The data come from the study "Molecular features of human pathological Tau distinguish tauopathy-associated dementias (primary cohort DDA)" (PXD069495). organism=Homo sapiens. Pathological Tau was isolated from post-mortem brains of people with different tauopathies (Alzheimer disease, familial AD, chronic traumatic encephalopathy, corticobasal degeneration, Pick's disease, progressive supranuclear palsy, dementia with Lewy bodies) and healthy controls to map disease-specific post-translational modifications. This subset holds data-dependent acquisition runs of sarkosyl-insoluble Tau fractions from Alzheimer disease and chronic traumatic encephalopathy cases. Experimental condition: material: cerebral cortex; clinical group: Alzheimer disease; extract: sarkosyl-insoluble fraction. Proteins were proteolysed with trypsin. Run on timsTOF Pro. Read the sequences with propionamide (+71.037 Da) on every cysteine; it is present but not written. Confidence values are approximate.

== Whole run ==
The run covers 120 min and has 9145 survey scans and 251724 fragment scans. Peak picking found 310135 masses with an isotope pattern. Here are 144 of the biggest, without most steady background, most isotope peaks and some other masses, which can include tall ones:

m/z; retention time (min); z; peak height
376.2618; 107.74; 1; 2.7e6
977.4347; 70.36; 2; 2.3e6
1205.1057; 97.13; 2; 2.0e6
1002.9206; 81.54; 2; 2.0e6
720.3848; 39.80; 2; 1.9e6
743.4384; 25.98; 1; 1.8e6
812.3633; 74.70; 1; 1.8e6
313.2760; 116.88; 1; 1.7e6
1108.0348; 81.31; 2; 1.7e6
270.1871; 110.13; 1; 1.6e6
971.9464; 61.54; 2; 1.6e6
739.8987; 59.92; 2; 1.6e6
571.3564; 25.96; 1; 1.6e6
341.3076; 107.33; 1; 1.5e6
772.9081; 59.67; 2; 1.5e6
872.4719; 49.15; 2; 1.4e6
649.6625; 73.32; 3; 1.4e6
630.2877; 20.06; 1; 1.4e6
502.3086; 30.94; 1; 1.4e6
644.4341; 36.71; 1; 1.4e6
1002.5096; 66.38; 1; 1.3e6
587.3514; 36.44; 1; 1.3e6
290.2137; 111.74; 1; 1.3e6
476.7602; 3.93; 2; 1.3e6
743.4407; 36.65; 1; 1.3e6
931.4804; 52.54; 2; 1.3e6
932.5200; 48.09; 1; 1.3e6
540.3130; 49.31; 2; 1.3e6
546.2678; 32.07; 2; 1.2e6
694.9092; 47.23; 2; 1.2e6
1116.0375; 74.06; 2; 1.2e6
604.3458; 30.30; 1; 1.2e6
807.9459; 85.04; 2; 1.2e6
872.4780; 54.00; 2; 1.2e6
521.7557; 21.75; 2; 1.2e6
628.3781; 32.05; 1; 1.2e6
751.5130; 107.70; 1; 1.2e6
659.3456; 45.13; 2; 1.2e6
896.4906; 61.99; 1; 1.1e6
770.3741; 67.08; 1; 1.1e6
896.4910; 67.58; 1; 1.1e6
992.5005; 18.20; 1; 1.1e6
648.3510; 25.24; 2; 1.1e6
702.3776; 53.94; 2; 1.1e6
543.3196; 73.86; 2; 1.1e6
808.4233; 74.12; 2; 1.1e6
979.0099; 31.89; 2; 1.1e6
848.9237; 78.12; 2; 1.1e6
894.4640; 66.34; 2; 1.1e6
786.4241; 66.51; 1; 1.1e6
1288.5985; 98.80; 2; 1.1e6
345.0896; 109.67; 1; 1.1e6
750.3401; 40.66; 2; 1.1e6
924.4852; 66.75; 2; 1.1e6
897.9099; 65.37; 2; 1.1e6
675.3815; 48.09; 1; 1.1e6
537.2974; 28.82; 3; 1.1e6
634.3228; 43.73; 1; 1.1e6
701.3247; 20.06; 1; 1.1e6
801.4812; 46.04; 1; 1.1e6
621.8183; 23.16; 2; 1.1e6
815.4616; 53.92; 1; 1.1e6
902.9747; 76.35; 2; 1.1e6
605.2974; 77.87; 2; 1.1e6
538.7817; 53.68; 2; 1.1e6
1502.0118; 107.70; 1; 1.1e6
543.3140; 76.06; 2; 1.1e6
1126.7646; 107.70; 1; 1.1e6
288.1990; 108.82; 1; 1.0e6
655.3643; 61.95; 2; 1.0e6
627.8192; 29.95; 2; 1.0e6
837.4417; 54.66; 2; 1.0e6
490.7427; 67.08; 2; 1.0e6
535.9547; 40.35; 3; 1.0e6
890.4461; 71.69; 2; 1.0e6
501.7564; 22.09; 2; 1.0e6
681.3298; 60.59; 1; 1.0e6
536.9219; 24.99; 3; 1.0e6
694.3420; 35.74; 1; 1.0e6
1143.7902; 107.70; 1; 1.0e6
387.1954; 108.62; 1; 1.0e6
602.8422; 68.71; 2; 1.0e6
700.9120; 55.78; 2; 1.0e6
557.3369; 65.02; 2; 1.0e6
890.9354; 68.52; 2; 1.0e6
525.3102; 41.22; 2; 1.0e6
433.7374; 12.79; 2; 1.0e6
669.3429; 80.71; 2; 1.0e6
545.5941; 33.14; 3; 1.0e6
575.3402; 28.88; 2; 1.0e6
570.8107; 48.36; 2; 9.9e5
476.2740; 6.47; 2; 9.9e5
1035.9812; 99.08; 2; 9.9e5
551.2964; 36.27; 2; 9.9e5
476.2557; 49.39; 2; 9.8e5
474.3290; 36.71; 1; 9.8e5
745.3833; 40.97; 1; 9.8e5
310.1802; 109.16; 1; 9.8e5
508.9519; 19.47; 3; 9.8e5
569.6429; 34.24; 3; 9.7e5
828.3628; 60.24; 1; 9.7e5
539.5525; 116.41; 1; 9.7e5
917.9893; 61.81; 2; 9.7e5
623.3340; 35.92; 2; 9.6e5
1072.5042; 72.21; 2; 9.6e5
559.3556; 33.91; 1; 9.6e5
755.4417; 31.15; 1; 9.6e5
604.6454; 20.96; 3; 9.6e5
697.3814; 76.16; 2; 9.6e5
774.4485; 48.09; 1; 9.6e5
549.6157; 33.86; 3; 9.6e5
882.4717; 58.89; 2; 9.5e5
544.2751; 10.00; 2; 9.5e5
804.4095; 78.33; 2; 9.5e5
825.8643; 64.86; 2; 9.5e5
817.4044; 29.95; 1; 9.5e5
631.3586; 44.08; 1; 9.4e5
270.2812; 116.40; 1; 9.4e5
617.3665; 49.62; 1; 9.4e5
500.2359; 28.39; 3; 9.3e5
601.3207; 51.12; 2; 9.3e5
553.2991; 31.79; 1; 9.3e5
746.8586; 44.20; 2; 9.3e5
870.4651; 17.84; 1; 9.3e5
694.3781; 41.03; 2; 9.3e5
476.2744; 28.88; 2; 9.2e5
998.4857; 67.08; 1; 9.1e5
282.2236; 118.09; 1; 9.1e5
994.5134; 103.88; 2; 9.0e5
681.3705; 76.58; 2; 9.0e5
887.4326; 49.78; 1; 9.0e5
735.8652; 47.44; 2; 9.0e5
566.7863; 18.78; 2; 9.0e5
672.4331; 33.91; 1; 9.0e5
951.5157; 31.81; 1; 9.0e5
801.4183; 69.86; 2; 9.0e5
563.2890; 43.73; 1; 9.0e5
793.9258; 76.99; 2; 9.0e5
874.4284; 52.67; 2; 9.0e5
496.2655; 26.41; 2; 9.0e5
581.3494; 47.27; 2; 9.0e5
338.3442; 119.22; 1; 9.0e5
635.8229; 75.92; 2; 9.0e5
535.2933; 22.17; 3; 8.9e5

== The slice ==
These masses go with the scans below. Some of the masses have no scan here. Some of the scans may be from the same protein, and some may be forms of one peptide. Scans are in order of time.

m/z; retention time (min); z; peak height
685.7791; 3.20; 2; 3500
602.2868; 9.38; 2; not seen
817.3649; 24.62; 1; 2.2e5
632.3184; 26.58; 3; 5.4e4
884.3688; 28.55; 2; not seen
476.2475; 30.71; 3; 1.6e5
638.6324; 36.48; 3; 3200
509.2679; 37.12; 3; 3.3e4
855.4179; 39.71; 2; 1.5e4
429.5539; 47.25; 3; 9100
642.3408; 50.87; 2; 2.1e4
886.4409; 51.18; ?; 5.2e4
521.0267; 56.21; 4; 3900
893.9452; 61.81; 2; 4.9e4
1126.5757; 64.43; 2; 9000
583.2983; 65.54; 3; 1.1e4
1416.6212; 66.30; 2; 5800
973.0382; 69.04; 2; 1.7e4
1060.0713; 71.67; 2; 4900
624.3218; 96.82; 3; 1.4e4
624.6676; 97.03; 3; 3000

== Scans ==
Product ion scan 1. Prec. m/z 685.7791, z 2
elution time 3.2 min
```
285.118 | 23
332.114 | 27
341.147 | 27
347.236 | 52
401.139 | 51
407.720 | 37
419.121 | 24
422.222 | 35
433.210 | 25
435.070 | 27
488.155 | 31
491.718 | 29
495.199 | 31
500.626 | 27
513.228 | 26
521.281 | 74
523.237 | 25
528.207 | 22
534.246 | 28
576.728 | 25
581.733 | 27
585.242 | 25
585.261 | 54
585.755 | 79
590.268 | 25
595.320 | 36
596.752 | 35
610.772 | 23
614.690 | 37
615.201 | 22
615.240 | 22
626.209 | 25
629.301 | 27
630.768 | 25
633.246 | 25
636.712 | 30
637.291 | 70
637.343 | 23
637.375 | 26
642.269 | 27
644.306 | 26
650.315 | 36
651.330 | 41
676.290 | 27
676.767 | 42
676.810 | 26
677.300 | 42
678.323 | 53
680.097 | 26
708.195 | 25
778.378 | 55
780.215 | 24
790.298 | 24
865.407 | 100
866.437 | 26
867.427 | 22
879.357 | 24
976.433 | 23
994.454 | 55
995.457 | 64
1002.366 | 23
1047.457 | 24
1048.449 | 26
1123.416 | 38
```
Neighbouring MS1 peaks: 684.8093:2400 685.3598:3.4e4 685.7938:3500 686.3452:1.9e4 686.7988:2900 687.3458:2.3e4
Peak assignments: 347.24: y3+ | 521.28: y4+ | 650.32: y5+ | 778.38: y6+ | 865.41: y7+ | 433.21: y7++ | 994.45: y8+ | 642.27: y10++ | 1123.42: b9+ | 976.43: y8-H2O+ | 676.77: prec-H2O++ | 995.46: y8+ isotope
Best candidate: SDCESQECVTK [firm, 99%]
Source protein: LanC-like protein 2 (LANCL2, Q9NS86)

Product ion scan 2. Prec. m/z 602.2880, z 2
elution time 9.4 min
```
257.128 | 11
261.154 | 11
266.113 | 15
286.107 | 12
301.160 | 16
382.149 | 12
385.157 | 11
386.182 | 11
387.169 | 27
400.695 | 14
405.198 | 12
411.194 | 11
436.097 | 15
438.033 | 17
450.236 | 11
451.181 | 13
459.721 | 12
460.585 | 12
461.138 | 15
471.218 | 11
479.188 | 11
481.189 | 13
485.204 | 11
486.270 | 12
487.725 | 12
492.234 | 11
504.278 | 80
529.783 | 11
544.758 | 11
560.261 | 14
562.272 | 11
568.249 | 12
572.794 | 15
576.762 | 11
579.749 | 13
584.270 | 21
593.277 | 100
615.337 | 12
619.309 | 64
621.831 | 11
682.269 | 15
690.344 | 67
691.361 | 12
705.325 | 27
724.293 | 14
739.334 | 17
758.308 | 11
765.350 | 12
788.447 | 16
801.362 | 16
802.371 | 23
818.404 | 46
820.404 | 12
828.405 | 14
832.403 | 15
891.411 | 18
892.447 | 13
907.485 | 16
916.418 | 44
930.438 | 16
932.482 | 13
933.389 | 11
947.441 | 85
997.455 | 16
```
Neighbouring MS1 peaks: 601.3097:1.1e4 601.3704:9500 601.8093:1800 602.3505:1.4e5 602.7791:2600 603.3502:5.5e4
Peak assignments: 504.28: y4+ | 619.31: y5+ | 690.34: y6+ | 818.40: y7+ | 947.44: y8+ | 257.13: b2+ | 486.27: y4-H2O+ | 801.36: y7-NH3+ | 400.70: y7-H2O++ | 682.27: b6-H2O+ | 593.28: prec-H2O++
Best candidate: QQEQADSLER [firm, 99%]
Source protein: Nuclear mitotic apparatus protein 1 (NUMA1, Q14980)

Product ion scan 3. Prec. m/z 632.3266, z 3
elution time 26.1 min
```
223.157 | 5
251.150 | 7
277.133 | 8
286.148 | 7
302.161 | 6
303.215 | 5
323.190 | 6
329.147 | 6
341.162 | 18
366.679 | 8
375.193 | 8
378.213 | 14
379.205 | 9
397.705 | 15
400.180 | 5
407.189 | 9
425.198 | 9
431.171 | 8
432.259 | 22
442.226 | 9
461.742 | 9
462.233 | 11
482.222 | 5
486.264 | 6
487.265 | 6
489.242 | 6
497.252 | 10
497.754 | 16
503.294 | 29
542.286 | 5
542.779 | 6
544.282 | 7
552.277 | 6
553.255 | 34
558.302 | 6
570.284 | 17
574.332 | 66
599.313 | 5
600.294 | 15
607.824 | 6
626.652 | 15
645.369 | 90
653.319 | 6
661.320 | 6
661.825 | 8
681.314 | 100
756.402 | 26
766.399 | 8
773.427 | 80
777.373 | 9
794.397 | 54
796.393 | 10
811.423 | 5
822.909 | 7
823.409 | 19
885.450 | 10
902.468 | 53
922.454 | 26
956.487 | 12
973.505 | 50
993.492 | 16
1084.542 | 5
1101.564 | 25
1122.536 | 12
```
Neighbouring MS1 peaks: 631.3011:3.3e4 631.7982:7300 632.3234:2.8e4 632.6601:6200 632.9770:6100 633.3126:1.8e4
Peak assignments: 303.22: y2+ | 432.26: y3+ | 503.29: y4+ | 574.33: y5+ | 645.37: y6+ | 323.19: y6++ | 773.43: y7+ | 902.47: y8+ | 973.51: y9+ | 1101.56: y10+ | 607.82: y11++ | 822.91: y14++ | 251.15: b2+ | 425.20: b3+ | 553.26: b4+ | 277.13: b4++ | 681.31: b5+ | 341.16: b5++ | 794.40: b6+ | 397.71: b6++ | 922.45: b7+ | 993.49: b8+ | 497.25: b8++ | 1122.54: b9+ | 661.32: b11++ | 486.26: y4-NH3+ | 756.40: y7-NH3+ | 378.21: y7-H2O++ | 885.45: y8-NH3+ | 956.49: y9-NH3+ | 1084.54: y10-NH3+ | 542.29: y10-H2O++ | 542.78: y10-NH3++ | 599.31: y11-NH3++ | 407.19: b3-H2O+ | 777.37: b6-NH3+ | 223.16: a2+ | 653.32: a5+ | 766.40: a6+ | 626.65: prec-NH3+++ | 329.15: int(QAE) | 400.18: int(AEQA) | 431.17: int(CQQ) | 442.23: int(LQAE) | 661.83: b11++ isotope
Best candidate: HLCQQLQAEQAAAEKR [firm, 99%]
Source protein: Nuclear mitotic apparatus protein 1 (NUMA1, Q14980)

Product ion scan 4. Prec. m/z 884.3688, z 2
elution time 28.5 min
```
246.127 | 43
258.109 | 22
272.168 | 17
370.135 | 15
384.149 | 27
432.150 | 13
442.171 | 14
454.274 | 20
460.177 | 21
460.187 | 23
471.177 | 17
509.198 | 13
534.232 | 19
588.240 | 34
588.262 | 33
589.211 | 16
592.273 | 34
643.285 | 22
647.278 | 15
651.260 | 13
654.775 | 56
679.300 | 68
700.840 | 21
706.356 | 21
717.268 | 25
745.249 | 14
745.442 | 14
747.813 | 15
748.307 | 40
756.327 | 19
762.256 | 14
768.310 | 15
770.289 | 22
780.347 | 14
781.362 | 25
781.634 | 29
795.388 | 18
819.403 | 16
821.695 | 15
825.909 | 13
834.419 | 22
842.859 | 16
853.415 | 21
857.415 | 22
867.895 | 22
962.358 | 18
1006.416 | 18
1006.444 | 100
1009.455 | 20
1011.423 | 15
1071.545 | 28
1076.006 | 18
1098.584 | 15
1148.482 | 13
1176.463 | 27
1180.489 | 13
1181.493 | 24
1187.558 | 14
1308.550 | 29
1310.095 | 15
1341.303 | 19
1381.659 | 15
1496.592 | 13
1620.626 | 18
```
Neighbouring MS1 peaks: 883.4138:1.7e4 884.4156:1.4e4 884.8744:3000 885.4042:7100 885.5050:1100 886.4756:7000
Peak assignments: 592.27: y6+ | 679.30: y7+ | 780.35: y8+ | 1006.44: y10+ | 1180.49: y11+ | 1308.55: y12+ | 654.78: y12++ | 747.81: y14++ | 460.19: b4+ | 588.24: b5+ | 1176.46: b10+ | 442.17: b4-H2O+ | 246.13: a2+
Best candidate: SWGEQCPETSGTDSGR [good, 90%]
Source protein: Inositol-trisphosphate 3-kinase B (ITPKB, P27987)

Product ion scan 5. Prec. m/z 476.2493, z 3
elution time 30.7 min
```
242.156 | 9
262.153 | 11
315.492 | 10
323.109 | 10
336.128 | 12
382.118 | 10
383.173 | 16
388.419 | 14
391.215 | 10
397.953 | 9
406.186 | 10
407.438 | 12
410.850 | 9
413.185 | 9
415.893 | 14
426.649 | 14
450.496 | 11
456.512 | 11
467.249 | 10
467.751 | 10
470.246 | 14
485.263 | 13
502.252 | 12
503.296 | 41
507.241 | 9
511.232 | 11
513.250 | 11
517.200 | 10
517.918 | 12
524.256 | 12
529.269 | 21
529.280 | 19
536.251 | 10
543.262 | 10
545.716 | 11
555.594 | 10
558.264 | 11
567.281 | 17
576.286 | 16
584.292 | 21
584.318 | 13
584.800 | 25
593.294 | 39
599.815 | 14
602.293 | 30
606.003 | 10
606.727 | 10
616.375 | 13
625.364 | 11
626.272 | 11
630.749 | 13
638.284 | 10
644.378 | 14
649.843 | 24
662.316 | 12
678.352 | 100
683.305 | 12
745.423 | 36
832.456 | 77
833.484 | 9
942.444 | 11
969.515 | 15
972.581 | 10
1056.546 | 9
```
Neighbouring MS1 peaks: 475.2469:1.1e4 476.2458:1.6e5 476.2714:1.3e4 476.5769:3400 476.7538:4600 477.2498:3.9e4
Peak assignments: 262.15: y2+ | 503.30: y4+ | 616.38: y5+ | 745.42: y6+ | 832.46: y7+ | 969.52: y8+ | 485.26: y8++ | 1056.55: y9+ | 593.29: y10++ | 649.84: y11++ | 678.35: y12++ | 406.19: b8++ | 584.29: y10-H2O++ | 470.25: prec-H2O+++
Best candidate: AGIESHSELQISR [firm, 99%]
Source protein: Nuclear mitotic apparatus protein 1 (NUMA1, Q14980)

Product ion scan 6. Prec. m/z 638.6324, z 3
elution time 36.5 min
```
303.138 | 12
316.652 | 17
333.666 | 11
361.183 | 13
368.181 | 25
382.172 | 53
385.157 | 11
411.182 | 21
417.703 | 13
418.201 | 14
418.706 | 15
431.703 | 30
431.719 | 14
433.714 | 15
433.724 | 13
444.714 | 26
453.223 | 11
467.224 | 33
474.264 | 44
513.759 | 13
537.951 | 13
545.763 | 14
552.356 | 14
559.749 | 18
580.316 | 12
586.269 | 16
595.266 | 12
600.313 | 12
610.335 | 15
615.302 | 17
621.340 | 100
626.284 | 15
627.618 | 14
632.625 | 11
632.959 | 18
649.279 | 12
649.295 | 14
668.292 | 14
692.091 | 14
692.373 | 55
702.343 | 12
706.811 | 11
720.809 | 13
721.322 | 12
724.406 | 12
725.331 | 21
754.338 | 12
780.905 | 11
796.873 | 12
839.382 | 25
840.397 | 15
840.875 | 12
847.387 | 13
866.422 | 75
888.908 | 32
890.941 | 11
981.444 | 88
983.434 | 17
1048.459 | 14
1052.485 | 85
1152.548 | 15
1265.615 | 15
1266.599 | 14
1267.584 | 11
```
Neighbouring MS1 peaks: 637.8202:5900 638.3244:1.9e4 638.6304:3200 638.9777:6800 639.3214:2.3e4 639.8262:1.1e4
Peak assignments: 361.18: y3+ | 474.26: y4+ | 621.34: y5+ | 692.37: y6+ | 866.42: y7+ | 433.71: y7++ | 981.44: y8+ | 1052.49: y9+ | 1265.62: y11+ | 839.38: y14++ | 888.91: y15++ | 411.18: b3+ | 649.30: b5+ | 382.17: b6++ | 431.70: b7++ | 467.22: b8++ | 1048.46: b9+ | 720.81: b12++ | 632.63: prec-H2O+++ | 632.96: prec-NH3+++
Best candidate: HVCTHNVADCAFLEGR [firm, 99%]
Source protein: Plexin-A1 (PLXNA1, Q9UIW2)

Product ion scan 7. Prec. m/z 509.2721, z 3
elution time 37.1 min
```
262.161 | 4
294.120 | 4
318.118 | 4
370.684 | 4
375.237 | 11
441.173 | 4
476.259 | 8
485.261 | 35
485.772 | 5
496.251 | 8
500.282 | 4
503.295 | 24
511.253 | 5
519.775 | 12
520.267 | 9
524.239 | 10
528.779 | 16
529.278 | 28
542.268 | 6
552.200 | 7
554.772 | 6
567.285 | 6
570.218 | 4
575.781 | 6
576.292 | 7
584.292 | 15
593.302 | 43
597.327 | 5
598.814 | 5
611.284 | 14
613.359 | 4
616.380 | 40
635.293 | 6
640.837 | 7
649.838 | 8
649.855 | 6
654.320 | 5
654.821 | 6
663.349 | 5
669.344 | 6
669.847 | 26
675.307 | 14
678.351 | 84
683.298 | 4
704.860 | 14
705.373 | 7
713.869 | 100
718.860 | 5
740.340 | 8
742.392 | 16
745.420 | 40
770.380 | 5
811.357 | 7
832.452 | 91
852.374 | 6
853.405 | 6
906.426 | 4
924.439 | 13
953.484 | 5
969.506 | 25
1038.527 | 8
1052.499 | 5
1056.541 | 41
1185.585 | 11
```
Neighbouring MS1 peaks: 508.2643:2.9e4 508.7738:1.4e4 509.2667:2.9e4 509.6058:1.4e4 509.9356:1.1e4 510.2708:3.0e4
Relative to scan 5, the neutral mass is about 99.07 Da heavier. The peaks in common include that scan's y6+, y7+, y8+, y8++, y9+, y10++, y11++ and y12++.
Peak assignments: 375.24: y3+ | 503.30: y4+ | 616.38: y5+ | 745.42: y6+ | 832.45: y7+ | 969.51: y8+ | 485.26: y8++ | 1056.54: y9+ | 528.78: y9++ | 1185.59: y10+ | 593.30: y10++ | 649.84: y11++ | 678.35: y12++ | 713.87: y13++ | 576.29: b11++ | 476.26: y8-H2O++ | 1038.53: y9-H2O+ | 519.78: y9-H2O++ | 520.27: y9-NH3++ | 584.29: y10-H2O++ | 640.84: y11-H2O++ | 669.34: y12-H2O++ | 669.85: y12-NH3++ | 704.86: y13-H2O++ | 567.29: b11-H2O++ | 441.17: int(ESHS)
Best candidate: VAGIESHSELQISR [firm, 99%]
Source protein: Nuclear mitotic apparatus protein 1 (NUMA1, Q14980)

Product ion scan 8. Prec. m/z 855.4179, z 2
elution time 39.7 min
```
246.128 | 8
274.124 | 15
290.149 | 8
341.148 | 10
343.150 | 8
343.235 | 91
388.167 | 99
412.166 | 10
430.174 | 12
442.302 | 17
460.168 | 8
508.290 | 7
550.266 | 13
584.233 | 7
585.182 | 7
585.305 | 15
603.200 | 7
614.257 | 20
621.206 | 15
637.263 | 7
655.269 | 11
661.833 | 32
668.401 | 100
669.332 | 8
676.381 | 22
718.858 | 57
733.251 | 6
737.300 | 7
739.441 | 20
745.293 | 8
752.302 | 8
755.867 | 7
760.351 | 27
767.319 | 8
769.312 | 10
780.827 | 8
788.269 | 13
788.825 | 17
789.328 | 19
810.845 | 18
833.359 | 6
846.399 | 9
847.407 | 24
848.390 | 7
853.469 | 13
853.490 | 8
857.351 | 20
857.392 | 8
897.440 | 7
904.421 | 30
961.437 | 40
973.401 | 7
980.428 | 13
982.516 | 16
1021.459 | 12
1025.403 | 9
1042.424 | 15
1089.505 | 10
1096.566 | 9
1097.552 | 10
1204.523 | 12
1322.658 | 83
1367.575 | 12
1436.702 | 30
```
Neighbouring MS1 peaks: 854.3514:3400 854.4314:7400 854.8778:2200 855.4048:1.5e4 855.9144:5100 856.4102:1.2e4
Peak assignments: 343.24: y3+ | 442.30: y4+ | 668.40: y6+ | 739.44: y7+ | 853.47: y8+ | 982.52: y9+ | 1096.57: y10+ | 1322.66: y12+ | 661.83: y12++ | 1436.70: y13+ | 718.86: y13++ | 274.12: b2+ | 388.17: b3+ | 614.26: b5+ | 857.35: b7+ | 1042.42: b9+ | 1367.58: b12+ | 1025.40: b9-NH3+ | 246.13: a2+ | 846.40: prec-H2O++ | 341.15: int(NPE) | 584.23: int(PENEN) | 655.27: int(PENENA)
Best candidate: CVNPENENAPEVPVK [firm, 99%]
Source protein: Plexin-A1 (PLXNA1, Q9UIW2)

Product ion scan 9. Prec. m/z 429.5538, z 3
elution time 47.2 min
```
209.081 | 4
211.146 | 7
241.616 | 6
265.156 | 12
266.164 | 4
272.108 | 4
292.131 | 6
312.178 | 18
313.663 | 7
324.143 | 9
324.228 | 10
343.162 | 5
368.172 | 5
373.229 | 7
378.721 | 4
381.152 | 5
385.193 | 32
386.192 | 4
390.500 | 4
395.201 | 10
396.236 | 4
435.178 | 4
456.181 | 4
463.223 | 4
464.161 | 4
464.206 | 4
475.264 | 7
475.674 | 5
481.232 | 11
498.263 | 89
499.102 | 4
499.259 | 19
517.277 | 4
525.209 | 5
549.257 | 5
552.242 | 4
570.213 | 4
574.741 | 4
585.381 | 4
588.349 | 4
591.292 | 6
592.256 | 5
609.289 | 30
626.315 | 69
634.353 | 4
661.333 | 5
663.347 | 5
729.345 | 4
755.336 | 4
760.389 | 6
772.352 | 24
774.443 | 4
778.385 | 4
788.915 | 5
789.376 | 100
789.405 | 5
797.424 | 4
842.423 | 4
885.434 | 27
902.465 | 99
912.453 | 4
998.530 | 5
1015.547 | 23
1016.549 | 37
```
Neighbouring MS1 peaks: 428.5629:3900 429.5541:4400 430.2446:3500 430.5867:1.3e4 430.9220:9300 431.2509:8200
Peak assignments: 312.18: y2+ | 498.26: y3+ | 626.32: y4+ | 313.66: y4++ | 789.38: y5+ | 395.20: y5++ | 902.47: y6+ | 1015.55: y7+ | 272.11: b2+ | 385.19: b3+ | 661.33: b5+ | 789.41: b6+ | 481.23: y3-NH3+ | 609.29: y4-NH3+ | 772.35: y5-NH3+ | 885.43: y6-NH3+ | 998.53: y7-NH3+ | 211.15: int(PL) | 292.13: int(YQ) | 324.23: int(PLL) | 591.29: int(LYQW)
Best candidate: CPLLYQWHR [firm, 99%]
Source protein: LanC-like protein 2 (LANCL2, Q9NS86)

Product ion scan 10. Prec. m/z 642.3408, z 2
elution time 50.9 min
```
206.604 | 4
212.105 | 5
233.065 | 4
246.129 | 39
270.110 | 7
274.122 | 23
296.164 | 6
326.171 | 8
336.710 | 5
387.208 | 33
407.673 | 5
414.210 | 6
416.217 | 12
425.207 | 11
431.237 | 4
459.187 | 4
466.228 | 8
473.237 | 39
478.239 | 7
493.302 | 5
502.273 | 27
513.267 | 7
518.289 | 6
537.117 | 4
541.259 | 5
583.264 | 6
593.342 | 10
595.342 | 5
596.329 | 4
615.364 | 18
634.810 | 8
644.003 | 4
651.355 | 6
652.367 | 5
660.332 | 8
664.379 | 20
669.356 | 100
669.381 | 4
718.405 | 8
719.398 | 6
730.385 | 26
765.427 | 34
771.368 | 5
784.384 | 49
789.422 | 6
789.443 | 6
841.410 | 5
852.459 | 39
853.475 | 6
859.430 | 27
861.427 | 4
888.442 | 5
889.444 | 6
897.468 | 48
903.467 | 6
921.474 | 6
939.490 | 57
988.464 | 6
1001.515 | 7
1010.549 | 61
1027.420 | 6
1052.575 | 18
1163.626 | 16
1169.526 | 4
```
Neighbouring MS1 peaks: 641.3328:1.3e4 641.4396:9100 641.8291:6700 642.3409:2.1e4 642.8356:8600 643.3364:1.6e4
Peak assignments: 593.34: y5+ | 664.38: y6+ | 765.43: y7+ | 852.46: y8+ | 939.49: y9+ | 1052.58: y10+ | 921.47: y9-H2O+ | 326.17: b3-H2O+
Best candidate: ETISSTATLGFR as its M+1 isotope [firm, 99%]
Source protein: Inositol-trisphosphate 3-kinase B (ITPKB, P27987)

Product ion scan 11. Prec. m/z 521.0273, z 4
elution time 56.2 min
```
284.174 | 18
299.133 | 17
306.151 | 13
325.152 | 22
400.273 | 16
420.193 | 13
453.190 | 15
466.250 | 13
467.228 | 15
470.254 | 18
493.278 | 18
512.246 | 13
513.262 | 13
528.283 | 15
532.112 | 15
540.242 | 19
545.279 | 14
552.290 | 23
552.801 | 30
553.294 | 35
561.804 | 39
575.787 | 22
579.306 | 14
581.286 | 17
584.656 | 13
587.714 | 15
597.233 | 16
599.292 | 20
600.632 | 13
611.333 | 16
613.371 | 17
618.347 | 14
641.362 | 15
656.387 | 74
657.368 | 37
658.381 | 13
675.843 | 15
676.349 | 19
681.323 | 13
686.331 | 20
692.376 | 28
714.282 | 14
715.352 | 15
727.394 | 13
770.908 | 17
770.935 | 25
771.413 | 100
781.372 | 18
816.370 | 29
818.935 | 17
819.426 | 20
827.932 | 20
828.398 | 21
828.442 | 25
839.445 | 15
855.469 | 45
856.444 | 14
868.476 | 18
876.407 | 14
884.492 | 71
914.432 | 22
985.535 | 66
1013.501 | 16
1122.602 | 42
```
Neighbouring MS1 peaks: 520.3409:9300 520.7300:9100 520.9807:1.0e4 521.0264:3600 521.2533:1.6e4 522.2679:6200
Peak assignments: 400.27: y3+ | 656.39: y5+ | 771.41: y6+ | 884.49: y7+ | 985.54: y8+ | 493.28: y8++ | 1122.60: y9+ | 561.80: y9++ | 618.35: y10++ | 727.39: y12++ | 770.91: y13++ | 827.93: y14++ | 552.29: y14+++ | 599.29: b11++ | 552.80: y9-H2O++ | 553.29: y9-NH3++ | 818.94: y14-H2O++ | 819.43: y14-NH3++ | 681.32: b7-H2O+ | 828.40: b8-H2O+ | 299.13: int(PNS)
Best candidate: TLDPNSAFLHTLDQQKPR [firm, 99%]
Source protein: Inositol-trisphosphate 3-kinase B (ITPKB, P27987)

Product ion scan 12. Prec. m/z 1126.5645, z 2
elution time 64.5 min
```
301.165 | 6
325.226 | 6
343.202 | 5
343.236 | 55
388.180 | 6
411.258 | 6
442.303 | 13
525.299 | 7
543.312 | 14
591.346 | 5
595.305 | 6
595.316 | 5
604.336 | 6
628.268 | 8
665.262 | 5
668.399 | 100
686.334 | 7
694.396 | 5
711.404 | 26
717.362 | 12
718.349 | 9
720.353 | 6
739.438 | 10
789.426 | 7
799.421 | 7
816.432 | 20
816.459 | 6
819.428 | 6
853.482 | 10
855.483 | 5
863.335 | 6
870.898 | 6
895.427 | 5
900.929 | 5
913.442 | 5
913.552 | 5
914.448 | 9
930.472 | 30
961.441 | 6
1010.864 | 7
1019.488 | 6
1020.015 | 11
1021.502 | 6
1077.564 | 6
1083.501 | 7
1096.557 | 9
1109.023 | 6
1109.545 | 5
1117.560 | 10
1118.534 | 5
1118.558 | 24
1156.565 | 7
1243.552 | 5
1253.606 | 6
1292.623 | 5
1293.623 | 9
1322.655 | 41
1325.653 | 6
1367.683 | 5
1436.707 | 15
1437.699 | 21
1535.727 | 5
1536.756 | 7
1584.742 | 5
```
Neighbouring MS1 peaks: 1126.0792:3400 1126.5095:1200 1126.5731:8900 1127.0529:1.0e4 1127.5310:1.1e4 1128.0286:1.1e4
Compared with scan 8, the neutral mass is about 542.29 Da heavier. The peaks in common include scan 8's y3+, y4+, y6+, y7+, y8+, y10+, y12+ and y13+. Moved by the same mass: that scan's b2+ to 816.43 (b7+ here), b3+ to 930.47 (b8+ here), b5+ to 1156.57 (b10+ here), b9+ to 1584.74 (b14+ here).
Peak assignments: 343.24: y3+ | 442.30: y4+ | 668.40: y6+ | 739.44: y7+ | 853.48: y8+ | 1096.56: y10+ | 1322.66: y12+ | 1436.71: y13+ | 1019.49: y18++ | 543.31: b5+ | 717.36: b6+ | 816.43: b7+ | 930.47: b8+ | 1156.57: b10+ | 1584.74: b14+ | 325.23: y3-H2O+ | 411.26: b4-H2O+ | 525.30: b5-H2O+ | 913.44: b8-NH3+ | 1253.61: b11-NH3+ | 1117.56: prec-H2O++ | 1437.70: y13+ isotope
Best candidate: TLTLNCVNPENENAPEVPVK [firm, 99%]
Source protein: Plexin-A1 (PLXNA1, Q9UIW2)

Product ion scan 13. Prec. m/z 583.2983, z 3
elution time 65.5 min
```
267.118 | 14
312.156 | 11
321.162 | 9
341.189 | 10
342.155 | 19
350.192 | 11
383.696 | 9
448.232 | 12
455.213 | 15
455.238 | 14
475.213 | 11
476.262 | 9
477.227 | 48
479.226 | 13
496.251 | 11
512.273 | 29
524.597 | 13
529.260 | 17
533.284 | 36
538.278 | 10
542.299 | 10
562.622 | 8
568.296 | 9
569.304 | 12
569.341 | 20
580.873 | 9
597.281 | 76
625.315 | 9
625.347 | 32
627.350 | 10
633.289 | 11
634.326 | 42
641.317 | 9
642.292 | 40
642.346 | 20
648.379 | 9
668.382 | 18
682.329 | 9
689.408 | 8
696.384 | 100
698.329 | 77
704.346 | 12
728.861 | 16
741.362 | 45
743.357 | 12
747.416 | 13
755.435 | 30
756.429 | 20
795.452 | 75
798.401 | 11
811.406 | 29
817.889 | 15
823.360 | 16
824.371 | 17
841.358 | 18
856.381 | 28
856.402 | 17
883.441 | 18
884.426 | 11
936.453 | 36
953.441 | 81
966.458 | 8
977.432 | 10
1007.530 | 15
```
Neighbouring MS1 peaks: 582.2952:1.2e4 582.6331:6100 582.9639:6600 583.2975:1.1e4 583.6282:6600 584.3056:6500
Peak assignments: 321.16: y2+ | 479.23: y4+ | 642.29: y5+ | 741.36: y6+ | 856.38: y7+ | 953.44: y8+ | 477.23: y8++ | 342.16: b3+ | 455.24: b4+ | 625.35: b6+ | 696.38: b7+ | 795.45: b8+ | 1007.53: b10+ | 312.16: int(VPD) | 633.29: int(PDVYSA)
Best candidate: FGHIGIAVPDVYSACK [firm, 99%]
Source protein: Lactoylglutathione lyase (GLO1, Q04760)

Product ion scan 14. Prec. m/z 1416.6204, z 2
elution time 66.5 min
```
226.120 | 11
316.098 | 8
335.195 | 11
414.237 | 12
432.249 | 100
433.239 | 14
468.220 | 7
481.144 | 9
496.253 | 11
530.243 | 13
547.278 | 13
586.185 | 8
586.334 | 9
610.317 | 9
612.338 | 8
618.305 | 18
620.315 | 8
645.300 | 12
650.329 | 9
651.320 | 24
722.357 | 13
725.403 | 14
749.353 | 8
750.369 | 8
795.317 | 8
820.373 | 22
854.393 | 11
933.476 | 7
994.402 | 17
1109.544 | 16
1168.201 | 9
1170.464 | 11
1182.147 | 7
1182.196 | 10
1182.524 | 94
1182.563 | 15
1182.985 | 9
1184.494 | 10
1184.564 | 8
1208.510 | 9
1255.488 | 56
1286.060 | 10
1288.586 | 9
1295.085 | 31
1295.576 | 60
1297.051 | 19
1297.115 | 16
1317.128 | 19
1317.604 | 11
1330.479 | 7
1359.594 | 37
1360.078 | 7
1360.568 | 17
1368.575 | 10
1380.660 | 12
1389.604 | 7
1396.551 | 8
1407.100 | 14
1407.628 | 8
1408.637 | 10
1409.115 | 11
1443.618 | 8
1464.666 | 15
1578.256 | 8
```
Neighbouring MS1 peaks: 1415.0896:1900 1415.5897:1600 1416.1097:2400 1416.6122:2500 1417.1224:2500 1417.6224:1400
Peak assignments: 335.20: y3+ | 432.25: y4+ | 547.28: y5+ | 618.31: y6+ | 820.37: y8+ | 994.40: y9+ | 1255.49: y11+ | 1368.58: y12+ | 1182.52: y23++ | 1295.09: y25++ | 1359.59: y26++ | 1464.67: b15+ | 414.24: y4-H2O+ | 530.24: y5-NH3+ | 1286.06: y25-H2O++ | 645.30: b6-H2O+ | 1407.63: prec-H2O++ | 226.12: int(PQ) | 1295.58: y25++ isotope
Best candidate: (carb)-AEPQPPSGGLTDEAALSCCSDADPSTK [speculative, 35%]; or something unlisted [fair, 65%]
Source protein: Lactoylglutathione lyase (GLO1, Q04760), if the peptide is right

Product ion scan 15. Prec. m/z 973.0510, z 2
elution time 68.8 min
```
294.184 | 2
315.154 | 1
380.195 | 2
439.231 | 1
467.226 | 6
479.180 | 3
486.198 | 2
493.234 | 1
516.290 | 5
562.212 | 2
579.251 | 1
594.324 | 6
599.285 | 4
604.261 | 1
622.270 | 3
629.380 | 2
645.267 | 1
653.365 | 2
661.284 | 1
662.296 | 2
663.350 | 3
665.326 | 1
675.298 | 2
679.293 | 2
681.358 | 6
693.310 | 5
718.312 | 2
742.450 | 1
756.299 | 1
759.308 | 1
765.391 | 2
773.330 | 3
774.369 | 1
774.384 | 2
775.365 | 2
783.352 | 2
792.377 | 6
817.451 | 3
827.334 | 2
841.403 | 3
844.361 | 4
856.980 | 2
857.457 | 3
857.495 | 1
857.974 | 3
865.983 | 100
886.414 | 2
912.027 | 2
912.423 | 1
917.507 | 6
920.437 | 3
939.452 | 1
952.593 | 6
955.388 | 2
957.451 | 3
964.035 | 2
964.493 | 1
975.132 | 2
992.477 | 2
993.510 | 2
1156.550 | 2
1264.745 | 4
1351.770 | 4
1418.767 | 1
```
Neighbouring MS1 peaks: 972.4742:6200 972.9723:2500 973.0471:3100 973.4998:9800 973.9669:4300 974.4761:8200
Peak assignments: 516.29: y4+ | 629.38: y5+ | 742.45: y6+ | 952.59: y8+ | 1264.75: y12+ | 1351.77: y13+ | 817.45: y16++ | 865.98: y17++ | 594.32: b6+ | 681.36: b7+ | 993.51: b11+ | 856.98: y17-H2O++ | 857.46: y17-NH3++ | 294.18: b3-H2O+ | 663.35: b7-H2O+ | 653.37: a7+ | 964.04: prec-H2O++ | 380.20: int(PPGQ) | 467.23: int(PPGQS)
Best candidate: LTPPGQSPGSAPIIININR [good, 90%]
Source protein: Plexin-A1 (PLXNA1, Q9UIW2)

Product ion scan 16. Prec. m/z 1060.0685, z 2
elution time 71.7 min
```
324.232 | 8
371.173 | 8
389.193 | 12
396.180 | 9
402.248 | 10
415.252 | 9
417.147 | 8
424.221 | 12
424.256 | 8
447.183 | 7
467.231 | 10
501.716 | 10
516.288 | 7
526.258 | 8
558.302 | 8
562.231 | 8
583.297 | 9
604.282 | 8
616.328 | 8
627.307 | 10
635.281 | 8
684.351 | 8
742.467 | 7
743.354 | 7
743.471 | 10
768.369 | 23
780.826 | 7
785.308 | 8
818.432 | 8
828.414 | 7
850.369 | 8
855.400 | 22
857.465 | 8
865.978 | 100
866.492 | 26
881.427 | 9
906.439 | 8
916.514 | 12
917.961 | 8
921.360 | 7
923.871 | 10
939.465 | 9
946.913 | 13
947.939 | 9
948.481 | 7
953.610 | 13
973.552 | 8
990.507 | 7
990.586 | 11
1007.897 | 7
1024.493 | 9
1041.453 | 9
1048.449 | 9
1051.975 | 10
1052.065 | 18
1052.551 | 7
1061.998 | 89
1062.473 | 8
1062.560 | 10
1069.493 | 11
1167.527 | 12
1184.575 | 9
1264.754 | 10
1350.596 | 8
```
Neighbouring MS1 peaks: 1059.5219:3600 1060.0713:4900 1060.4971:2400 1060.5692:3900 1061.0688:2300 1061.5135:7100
Compared with scan 15, this peptide measures about 174.03 Da heavier. Shared peaks include that scan's y4+, y6+, y12+ and y17++. Shifted by that mass: that scan's b6+ to 768.37 (b7+ here), b7+ to 855.40 (b8+ here), b11+ to 1167.53 (b12+ here).
Peak assignments: 402.25: y3+ | 516.29: y4+ | 742.47: y6+ | 1264.75: y12+ | 865.98: y17++ | 916.51: y18++ | 583.30: b5+ | 768.37: b7+ | 855.40: b8+ | 1167.53: b12+ | 857.47: y17-NH3++ | 371.17: b3-H2O+
Best candidate: CLTPPGQSPGSAPIIININR [good, 90%]
Source protein: Plexin-A1 (PLXNA1, Q9UIW2)

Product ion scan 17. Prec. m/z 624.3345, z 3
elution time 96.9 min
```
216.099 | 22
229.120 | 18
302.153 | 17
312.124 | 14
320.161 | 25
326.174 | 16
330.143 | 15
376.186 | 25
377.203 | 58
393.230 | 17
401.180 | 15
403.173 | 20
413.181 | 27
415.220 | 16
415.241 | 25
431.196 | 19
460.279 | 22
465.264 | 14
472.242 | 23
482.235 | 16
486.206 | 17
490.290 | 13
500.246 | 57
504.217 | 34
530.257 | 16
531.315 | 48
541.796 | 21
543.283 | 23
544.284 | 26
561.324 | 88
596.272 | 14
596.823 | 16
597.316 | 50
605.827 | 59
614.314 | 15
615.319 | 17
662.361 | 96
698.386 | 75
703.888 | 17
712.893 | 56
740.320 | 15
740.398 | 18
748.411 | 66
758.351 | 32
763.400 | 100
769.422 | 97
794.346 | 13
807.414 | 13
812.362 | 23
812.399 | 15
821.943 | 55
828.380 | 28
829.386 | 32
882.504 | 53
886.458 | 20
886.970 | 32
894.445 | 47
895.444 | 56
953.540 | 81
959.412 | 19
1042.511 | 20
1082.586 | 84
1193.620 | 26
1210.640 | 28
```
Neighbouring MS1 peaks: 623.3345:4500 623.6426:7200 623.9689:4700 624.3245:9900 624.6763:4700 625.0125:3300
Peak assignments: 377.20: y3+ | 490.29: y4+ | 561.32: y5+ | 698.39: y6+ | 769.42: y7+ | 882.50: y8+ | 953.54: y9+ | 1082.59: y10+ | 541.80: y10++ | 1210.64: y11+ | 605.83: y11++ | 662.36: y12++ | 712.89: y13++ | 748.41: y14++ | 821.94: y15++ | 886.46: y16++ | 229.12: b2+ | 376.19: b3+ | 1193.62: y11-NH3+ | 596.82: y11-H2O++ | 597.32: y11-NH3++ | 703.89: y13-H2O++ | 530.26: b5-H2O+ | 320.16: int(FAT) | 415.22: int(ALTE) | 472.24: int(TLQE)
Best candidate: VEFATLQEALAHALTEK [firm, 99%]
Source protein: Nuclear mitotic apparatus protein 1 (NUMA1, Q14980)
Likely interfering peptide: NATNVEQAFMTMAAEIK (3+, m/z 623.64): 401.18: b4+ | 460.28: y4+ | 500.25: b5+ | 531.32: y5+ | 763.40: y7+ | 828.38: b8+ | 894.45: y8+

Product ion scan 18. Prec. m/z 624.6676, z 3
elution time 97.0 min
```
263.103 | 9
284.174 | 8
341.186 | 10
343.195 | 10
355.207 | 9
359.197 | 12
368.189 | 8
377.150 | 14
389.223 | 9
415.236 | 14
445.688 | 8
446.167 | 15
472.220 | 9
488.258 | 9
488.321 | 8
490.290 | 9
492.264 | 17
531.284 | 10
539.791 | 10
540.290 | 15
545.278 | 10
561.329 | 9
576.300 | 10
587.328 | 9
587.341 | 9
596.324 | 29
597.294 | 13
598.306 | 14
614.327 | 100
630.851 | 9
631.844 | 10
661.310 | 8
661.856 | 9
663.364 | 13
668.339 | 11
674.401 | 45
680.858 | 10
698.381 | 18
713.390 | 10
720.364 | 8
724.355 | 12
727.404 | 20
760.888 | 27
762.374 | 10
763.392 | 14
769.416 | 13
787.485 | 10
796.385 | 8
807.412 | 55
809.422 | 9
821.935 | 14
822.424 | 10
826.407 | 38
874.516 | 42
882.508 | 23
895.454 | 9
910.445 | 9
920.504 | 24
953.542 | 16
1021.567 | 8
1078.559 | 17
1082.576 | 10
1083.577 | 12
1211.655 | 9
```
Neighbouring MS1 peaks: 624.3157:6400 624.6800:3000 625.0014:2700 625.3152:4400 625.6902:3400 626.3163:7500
Peak assignments: 490.29: y4+ | 561.33: y5+ | 698.38: y6+ | 769.42: y7+ | 882.51: y8+ | 953.54: y9+ | 1082.58: y10+ | 821.94: y15++ | 359.20: y3-H2O+ | 341.19: y6-NH3++ | 1083.58: y10+ isotope
Best candidate: VEFATLQEALAHALTEK as its M+1 isotope [tentative, 50%]; or VEFATLQ(deam)EALAHALTEK [speculative, 35%]; or something unlisted [speculative, 15%]
A deamidated peptide is hard to tell from a heavier isotope of the unmodified one.
Source protein: Nuclear mitotic apparatus protein 1 (NUMA1, Q14980)

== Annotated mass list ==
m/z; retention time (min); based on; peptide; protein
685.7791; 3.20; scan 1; SDCESQECVTK; LANCL2
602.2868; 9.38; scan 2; QQEQADSLER; NUMA1
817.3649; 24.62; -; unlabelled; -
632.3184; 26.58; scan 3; HLCQQLQAEQAAAEKR; NUMA1
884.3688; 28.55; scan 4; SWGEQCPETSGTDSGR; ITPKB
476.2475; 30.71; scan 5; AGIESHSELQISR; NUMA1
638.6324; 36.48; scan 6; HVCTHNVADCAFLEGR; PLXNA1
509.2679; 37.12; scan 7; VAGIESHSELQISR; NUMA1
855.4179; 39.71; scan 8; CVNPENENAPEVPVK; PLXNA1
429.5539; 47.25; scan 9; CPLLYQWHR; LANCL2
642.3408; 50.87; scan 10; ETISSTATLGFR as its M+1 isotope; ITPKB
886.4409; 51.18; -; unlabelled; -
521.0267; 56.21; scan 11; TLDPNSAFLHTLDQQKPR; ITPKB
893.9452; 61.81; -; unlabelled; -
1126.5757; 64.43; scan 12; TLTLNCVNPENENAPEVPVK; PLXNA1
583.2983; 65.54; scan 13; FGHIGIAVPDVYSACK; GLO1
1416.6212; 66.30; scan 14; (carb)-AEPQPPSGGLTDEAALSCCSDADPSTK (only a guess); GLO1, if the peptide is right
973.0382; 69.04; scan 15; LTPPGQSPGSAPIIININR; PLXNA1
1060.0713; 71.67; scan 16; CLTPPGQSPGSAPIIININR; PLXNA1
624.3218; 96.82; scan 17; VEFATLQEALAHALTEK; NUMA1
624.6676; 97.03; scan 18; VEFATLQEALAHALTEK as its M+1 isotope (uncertain); NUMA1

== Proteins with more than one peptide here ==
- Scans 1 and 9: 2 peptides of LanC-like protein 2 (LANCL2, Q9NS86). These scans cover residues 167-177 and 248-256 of its 450 residues.
- Scans 2, 3, 5, 7, 17 and 18: 5 peptides of Nuclear mitotic apparatus protein 1 (NUMA1, Q14980). These scans cover residues 856-869, 1043-1059, 1139-1148 and 1365-1380 of its 2115 residues.
- Scans 4, 10 and 11: 3 peptides of Inositol-trisphosphate 3-kinase B (ITPKB, P27987). These scans cover residues 204-219, 626-643 and 801-812 of its 946 residues.
- Scans 6, 8, 12, 15 and 16: 5 peptides of Plexin-A1 (PLXNA1, Q9UIW2). These scans cover residues 684-699, 1013-1032 and 1502-1521 of its 1896 residues.